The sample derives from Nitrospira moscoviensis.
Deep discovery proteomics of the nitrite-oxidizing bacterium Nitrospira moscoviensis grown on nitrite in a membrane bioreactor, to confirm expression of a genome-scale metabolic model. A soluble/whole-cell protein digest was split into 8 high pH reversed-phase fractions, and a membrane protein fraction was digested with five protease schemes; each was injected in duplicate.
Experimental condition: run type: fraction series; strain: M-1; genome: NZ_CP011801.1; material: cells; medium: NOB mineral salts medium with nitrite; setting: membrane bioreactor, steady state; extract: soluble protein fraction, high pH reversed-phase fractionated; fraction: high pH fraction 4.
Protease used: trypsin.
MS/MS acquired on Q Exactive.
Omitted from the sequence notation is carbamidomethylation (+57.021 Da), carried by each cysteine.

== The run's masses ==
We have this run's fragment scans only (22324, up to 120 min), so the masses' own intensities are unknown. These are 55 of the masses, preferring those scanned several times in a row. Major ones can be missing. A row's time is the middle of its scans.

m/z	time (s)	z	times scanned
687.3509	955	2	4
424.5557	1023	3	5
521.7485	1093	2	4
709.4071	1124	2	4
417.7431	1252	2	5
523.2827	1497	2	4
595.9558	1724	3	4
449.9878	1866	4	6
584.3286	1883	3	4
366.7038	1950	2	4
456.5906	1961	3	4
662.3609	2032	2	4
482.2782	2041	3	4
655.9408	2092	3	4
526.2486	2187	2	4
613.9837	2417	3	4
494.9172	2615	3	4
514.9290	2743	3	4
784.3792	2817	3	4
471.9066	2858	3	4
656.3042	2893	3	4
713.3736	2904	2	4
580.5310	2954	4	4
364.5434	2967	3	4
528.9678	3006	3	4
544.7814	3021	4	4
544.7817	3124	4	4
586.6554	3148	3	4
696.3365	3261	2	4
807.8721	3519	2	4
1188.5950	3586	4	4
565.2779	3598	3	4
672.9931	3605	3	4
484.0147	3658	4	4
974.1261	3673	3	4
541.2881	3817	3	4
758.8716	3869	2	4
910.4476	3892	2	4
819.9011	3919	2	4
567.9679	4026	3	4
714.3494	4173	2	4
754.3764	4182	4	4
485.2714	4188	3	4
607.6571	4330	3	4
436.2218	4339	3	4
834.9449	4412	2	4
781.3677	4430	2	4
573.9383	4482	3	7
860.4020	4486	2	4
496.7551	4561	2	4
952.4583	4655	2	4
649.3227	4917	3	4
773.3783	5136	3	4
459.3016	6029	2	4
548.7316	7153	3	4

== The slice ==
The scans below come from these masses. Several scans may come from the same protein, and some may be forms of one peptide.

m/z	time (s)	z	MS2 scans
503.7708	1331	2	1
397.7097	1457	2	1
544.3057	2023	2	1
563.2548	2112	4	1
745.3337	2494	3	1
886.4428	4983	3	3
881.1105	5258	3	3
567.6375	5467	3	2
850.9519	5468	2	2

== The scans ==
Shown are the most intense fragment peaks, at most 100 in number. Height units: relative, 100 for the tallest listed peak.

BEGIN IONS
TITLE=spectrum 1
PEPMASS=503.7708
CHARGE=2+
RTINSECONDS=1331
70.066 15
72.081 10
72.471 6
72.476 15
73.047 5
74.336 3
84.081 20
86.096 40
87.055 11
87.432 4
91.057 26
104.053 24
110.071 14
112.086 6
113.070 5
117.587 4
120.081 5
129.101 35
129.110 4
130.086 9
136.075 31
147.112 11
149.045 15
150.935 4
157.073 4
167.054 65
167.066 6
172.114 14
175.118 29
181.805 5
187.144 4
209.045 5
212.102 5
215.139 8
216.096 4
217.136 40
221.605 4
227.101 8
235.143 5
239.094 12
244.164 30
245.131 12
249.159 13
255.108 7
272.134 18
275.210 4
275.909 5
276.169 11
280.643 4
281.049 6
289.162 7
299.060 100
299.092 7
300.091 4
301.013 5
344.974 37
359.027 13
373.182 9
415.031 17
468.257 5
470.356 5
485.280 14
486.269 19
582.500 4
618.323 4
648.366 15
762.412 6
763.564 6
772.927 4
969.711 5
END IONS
Peptide candidates:
1. MLNPEFKK, probability 95%
Protein: Transglycosylase SLT domain-containing protein (NITMOv2_0412, A0A0K2G7B5)
Fragment assignments: 70.066 is immonium P, 84.081 is immonium K-NH3, 86.096 is immonium L/I, 87.055 is immonium N, 104.053 is immonium M, 120.081 is immonium F, 129.101 is y1-H2O+, 130.086 is y1-NH3+, 147.112 is y1+, 217.136 is a2+, 245.131 is b2+, 275.210 is y2+, 648.366 is y5+, 762.412 is y6+

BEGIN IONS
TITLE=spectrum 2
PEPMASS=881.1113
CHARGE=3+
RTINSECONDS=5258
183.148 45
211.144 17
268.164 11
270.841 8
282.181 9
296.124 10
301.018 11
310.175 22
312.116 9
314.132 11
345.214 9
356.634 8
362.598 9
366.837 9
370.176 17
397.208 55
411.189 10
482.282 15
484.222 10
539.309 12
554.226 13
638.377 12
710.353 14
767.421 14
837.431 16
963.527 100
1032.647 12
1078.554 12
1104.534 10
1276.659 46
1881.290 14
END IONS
Peptide candidates:
1. GPIEEALMGAPIADPTDPVEVGHVAR, probability 90%
Protein: Putative NiFe hydrogenase large subunit (NITMOv2_1640, A0A088NAA0)
Fragment assignments: 183.148 is int(PI-CO), 211.144 is int(PI), 268.164 is b3+, 282.181 is int(API), 296.124 is int(DPT-H2O), 314.132 is int(DPT), 397.208 is b4+, 411.189 is int(PTDP), 482.282 is y4+, 539.309 is y5+, 638.377 is y6+, 767.421 is y7+, 963.527 is y9+, 1078.554 is y10+, 1276.659 is y12+

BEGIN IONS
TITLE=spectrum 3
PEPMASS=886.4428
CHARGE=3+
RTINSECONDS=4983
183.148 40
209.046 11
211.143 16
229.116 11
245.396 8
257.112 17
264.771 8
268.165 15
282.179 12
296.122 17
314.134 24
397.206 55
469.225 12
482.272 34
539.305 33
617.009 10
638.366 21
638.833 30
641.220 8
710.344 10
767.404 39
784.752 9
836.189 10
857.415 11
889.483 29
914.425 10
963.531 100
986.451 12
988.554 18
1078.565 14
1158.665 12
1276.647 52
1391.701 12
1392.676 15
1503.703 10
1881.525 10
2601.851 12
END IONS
Relative to scan 2, this peptide measures about 15.99 Da heavier. The peaks in common include that scan's b3+, b4+, y5+, y6+, y7+, y9+, y10+ and y12+.
Peptide candidates:
1. GPIEEALM(+15.99)GAPIADPTDPVEVGHVAR, probability 90%
Protein: Putative NiFe hydrogenase large subunit (NITMOv2_1640, A0A088NAA0)
Fragment assignments: 183.148 is int(PI-CO), 211.143 is int(PI), 229.116 is int(VE), 268.165 is b3+, 282.179 is int(API), 296.122 is int(DPT-H2O), 314.134 is int(DPT), 397.206 is b4+, 469.225 is int(PIEE), 482.272 is y9++, 539.305 is y5+, 638.366 is y6+, 638.833 is y12++, 767.404 is y7+, 857.415 is b8+, 914.425 is b9+, 963.531 is y9+, 1078.565 is y10+, 1276.647 is y12+, 1391.701 is y13+

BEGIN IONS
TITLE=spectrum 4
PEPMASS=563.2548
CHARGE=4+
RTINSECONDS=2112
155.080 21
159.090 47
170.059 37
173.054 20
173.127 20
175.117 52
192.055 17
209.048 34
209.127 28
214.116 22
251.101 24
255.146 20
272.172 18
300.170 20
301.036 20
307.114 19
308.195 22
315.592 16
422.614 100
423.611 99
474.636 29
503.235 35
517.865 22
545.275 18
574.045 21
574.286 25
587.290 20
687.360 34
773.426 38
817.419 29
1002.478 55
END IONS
Peptide candidates:
1. GGVYDGATDM(+15.99)HKPMSHEFVR, probability 60%
Protein: Putative NiFe hydrogenase large subunit (NITMOv2_1640, A0A088NAA0), if the peptide is right
Fragment assignments: 175.117 is y1+, 214.116 is b3+, 687.360 is y5+, 1002.478 is y8+

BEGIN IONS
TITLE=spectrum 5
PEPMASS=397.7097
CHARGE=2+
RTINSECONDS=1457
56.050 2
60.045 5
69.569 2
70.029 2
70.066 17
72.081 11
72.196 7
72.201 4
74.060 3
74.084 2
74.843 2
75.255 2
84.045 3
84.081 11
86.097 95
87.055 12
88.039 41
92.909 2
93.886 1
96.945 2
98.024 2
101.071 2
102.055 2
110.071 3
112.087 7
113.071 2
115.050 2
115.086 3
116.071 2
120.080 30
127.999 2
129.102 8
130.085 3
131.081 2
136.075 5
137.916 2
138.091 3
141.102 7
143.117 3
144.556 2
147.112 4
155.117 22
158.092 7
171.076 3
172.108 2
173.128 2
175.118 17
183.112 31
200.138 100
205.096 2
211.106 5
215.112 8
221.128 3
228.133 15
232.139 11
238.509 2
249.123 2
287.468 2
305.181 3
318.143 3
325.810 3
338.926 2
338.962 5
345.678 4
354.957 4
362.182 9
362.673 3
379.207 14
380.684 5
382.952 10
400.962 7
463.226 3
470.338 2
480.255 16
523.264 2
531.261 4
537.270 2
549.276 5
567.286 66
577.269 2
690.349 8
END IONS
Peptide candidates:
1. NLSTFGR, probability 99%
Protein: TniQ domain-containing protein (NITMOv2_0117, A0A0K2G7H6)
Fragment assignments: 60.045 is immonium S, 74.060 is immonium T, 86.097 is immonium L/I, 87.055 is a1+, 112.087 is immonium R-NH3, 120.080 is immonium F, 158.092 is y1-NH3+, 175.118 is y1+, 200.138 is a2+, 205.096 is int(FG), 211.106 is b2-NH3+, 215.112 is y2-NH3+, 221.128 is int(TF-CO), 228.133 is b2+, 232.139 is y2+, 249.123 is int(TF), 362.182 is y3-NH3+, 379.207 is y3+, 463.226 is y4-NH3+, 480.255 is y4+, 549.276 is y5-H2O+, 567.286 is y5+

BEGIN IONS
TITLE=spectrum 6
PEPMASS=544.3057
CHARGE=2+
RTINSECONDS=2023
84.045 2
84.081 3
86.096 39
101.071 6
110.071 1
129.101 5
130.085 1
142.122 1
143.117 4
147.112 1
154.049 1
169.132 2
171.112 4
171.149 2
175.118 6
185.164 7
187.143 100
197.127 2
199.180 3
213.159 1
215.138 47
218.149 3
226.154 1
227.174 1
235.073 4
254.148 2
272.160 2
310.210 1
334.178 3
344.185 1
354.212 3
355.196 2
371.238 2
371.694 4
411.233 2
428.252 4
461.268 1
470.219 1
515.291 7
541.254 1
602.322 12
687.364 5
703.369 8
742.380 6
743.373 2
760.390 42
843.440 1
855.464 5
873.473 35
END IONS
Peptide candidates:
1. TLLGTSSGPVR, probability 99%
Protein: TniQ domain-containing protein (NITMOv2_0117, A0A0K2G7H6)
Fragment assignments: 86.096 is immonium L/I, 143.117 is int(LG-CO), 171.112 is int(LG), 175.118 is y1+, 187.143 is a2+, 197.127 is b2-H2O+, 199.180 is int(LL-CO), 215.138 is b2+, 227.174 is int(LL), 254.148 is int(GPV), 272.160 is int(LGT), 310.210 is b3-H2O+, 354.212 is y3-NH3+, 371.238 is y3+, 371.694 is y8-H2O++, 411.233 is y4-NH3+, 515.291 is y5+, 602.322 is y6+, 703.369 is y7+, 742.380 is y8-H2O+, 760.390 is y8+, 855.464 is y9-H2O+, 873.473 is y9+

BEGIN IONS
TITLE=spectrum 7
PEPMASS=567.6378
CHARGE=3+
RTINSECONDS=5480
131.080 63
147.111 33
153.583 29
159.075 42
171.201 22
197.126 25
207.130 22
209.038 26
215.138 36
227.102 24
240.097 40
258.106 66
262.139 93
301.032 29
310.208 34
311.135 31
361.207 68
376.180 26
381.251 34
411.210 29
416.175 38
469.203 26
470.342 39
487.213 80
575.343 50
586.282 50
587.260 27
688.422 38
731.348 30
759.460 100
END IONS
Peptide candidates:
1. SAEQAVQEVALTLVDK, probability 99%
Protein: TniQ domain-containing protein (NITMOv2_0117, A0A0K2G7H6)
Fragment assignments: 131.080 is a2+, 147.111 is y1+, 159.075 is b2+, 197.126 is int(LT-H2O), 215.138 is int(LT), 240.097 is int(EQ-H2O), 258.106 is int(EQ), 262.139 is y2+, 361.207 is y3+, 416.175 is b4+, 469.203 is b5-H2O+, 487.213 is b5+, 575.343 is y5+, 586.282 is b6+, 688.422 is y6+, 759.460 is y7+

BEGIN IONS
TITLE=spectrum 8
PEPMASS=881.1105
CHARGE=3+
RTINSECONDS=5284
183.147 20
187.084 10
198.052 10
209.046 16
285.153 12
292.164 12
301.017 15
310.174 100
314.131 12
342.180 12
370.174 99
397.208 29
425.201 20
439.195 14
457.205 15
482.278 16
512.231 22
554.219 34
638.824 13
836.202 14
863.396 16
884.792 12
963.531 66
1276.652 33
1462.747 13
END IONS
The same precursor as scan 2 and at about the same time. Recurring here: that scan's b4+, y4+, y9+ and y12+.
Peptide candidates:
1. GPIEEALMGAPIADPTDPVEVGHVAR, probability 60%
Protein: Putative NiFe hydrogenase large subunit (NITMOv2_1640, A0A088NAA0), if the peptide is right
Fragment assignments: 314.131 is int(DPT), 397.208 is b4+, 482.278 is y4+, 638.824 is y12++, 963.531 is y9+, 1276.652 is y12+, 1462.747 is b15+

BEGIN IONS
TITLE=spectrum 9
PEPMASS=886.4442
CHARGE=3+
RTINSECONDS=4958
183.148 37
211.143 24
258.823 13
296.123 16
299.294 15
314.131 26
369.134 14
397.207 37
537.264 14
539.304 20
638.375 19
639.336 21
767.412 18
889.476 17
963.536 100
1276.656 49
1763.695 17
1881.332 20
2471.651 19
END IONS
The same precursor as scan 3 and at about the same time. The peaks in common include that scan's b4+, y5+, y6+, y7+, y9+ and y12+.
Peptide candidates:
1. GPIEEALM(+15.99)GAPIADPTDPVEVGHVAR, probability 60%
Protein: Putative NiFe hydrogenase large subunit (NITMOv2_1640, A0A088NAA0), if the peptide is right
Fragment assignments: 183.148 is int(PI-CO), 211.143 is int(PI), 397.207 is b4+, 539.304 is y5+, 638.375 is y6+, 767.412 is y7+, 963.536 is y9+, 1276.656 is y12+

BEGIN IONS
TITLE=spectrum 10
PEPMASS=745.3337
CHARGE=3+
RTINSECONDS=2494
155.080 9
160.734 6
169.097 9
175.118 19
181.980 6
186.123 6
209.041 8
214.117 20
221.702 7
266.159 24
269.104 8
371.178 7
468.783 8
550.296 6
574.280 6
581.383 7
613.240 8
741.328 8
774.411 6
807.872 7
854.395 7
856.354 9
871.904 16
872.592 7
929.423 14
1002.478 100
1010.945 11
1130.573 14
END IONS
Peptide candidates:
1. GGVYDGATDMHKPMSHEFVR, probability 90%
Protein: Putative NiFe hydrogenase large subunit (NITMOv2_1640, A0A088NAA0)
Fragment assignments: 175.118 is y1+, 186.123 is a3+, 214.117 is b3+, 266.159 is int(HK), 269.104 is int(MH), 550.296 is y4+, 807.872 is y13++, 871.904 is y15++, 929.423 is y16++, 1002.478 is y8+, 1010.945 is y17++, 1130.573 is y9+

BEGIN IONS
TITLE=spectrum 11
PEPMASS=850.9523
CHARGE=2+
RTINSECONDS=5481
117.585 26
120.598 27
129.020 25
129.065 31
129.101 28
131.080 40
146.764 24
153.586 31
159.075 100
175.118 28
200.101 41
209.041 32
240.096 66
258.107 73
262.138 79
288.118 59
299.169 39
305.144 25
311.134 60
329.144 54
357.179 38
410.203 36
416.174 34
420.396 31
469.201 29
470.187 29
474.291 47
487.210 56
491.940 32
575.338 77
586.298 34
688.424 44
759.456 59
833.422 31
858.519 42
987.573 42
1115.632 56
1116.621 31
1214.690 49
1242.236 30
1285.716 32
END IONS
Same neutral mass as scan 7, at another charge and at about the same time. The peaks in common include scan 7's b2+, b4+, b5+, y2+, y5+, y6+ and y7+.
Peptide candidates:
1. SAEQAVQEVALTLVDK, probability 99%
Protein: TniQ domain-containing protein (NITMOv2_0117, A0A0K2G7H6)
Fragment assignments: 129.101 is y1-H2O+, 131.080 is a2+, 159.075 is b2+, 200.101 is int(QA), 240.096 is int(EQ-H2O), 258.107 is int(EQ), 262.138 is y2+, 288.118 is b3+, 299.169 is int(QAV), 311.134 is int(AEQ-H2O), 329.144 is int(AEQ), 416.174 is b4+, 469.201 is b5-H2O+, 470.187 is b5-NH3+, 474.291 is y4+, 487.210 is b5+, 575.338 is y5+, 688.424 is y6+, 759.456 is y7+, 858.519 is y8+, 987.573 is y9+, 1115.632 is y10+, 1214.690 is y11+, 1285.716 is y12+

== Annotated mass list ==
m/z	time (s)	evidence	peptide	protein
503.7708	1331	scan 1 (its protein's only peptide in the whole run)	MLNPEFKK	Transglycosylase SLT domain-containing protein (A0A0K2G7B5) (rests on one peptide)
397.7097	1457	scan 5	NLSTFGR	TniQ domain-containing protein (A0A0K2G7H6)
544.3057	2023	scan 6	TLLGTSSGPVR	TniQ domain-containing protein (A0A0K2G7H6)
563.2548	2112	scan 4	GGVYDGATDM(+15.99)HKPMSHEFVR (uncertain)	Putative NiFe hydrogenase large subunit (A0A088NAA0), if the peptide is right
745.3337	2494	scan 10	GGVYDGATDMHKPMSHEFVR	Putative NiFe hydrogenase large subunit (A0A088NAA0)
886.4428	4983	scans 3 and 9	GPIEEALM(+15.99)GAPIADPTDPVEVGHVAR	Putative NiFe hydrogenase large subunit (A0A088NAA0)
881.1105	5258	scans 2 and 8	GPIEEALMGAPIADPTDPVEVGHVAR	Putative NiFe hydrogenase large subunit (A0A088NAA0)
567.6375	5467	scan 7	SAEQAVQEVALTLVDK	TniQ domain-containing protein (A0A0K2G7H6)
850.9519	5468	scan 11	SAEQAVQEVALTLVDK	TniQ domain-containing protein (A0A0K2G7H6)

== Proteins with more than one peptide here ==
- Scans 2, 3 and 10: 2 peptides of Putative NiFe hydrogenase large subunit (NITMOv2_1640, A0A088NAA0). These scans cover residues 285-304 and 479-504 of its 531 residues. Scans 4, 8 and 9 may belong here too.
- Scans 5, 6, 7 and 11: 3 peptides of TniQ domain-containing protein (NITMOv2_0117, A0A0K2G7H6). These scans cover residues 40-50, 56-62 and 183-198 of its 378 residues.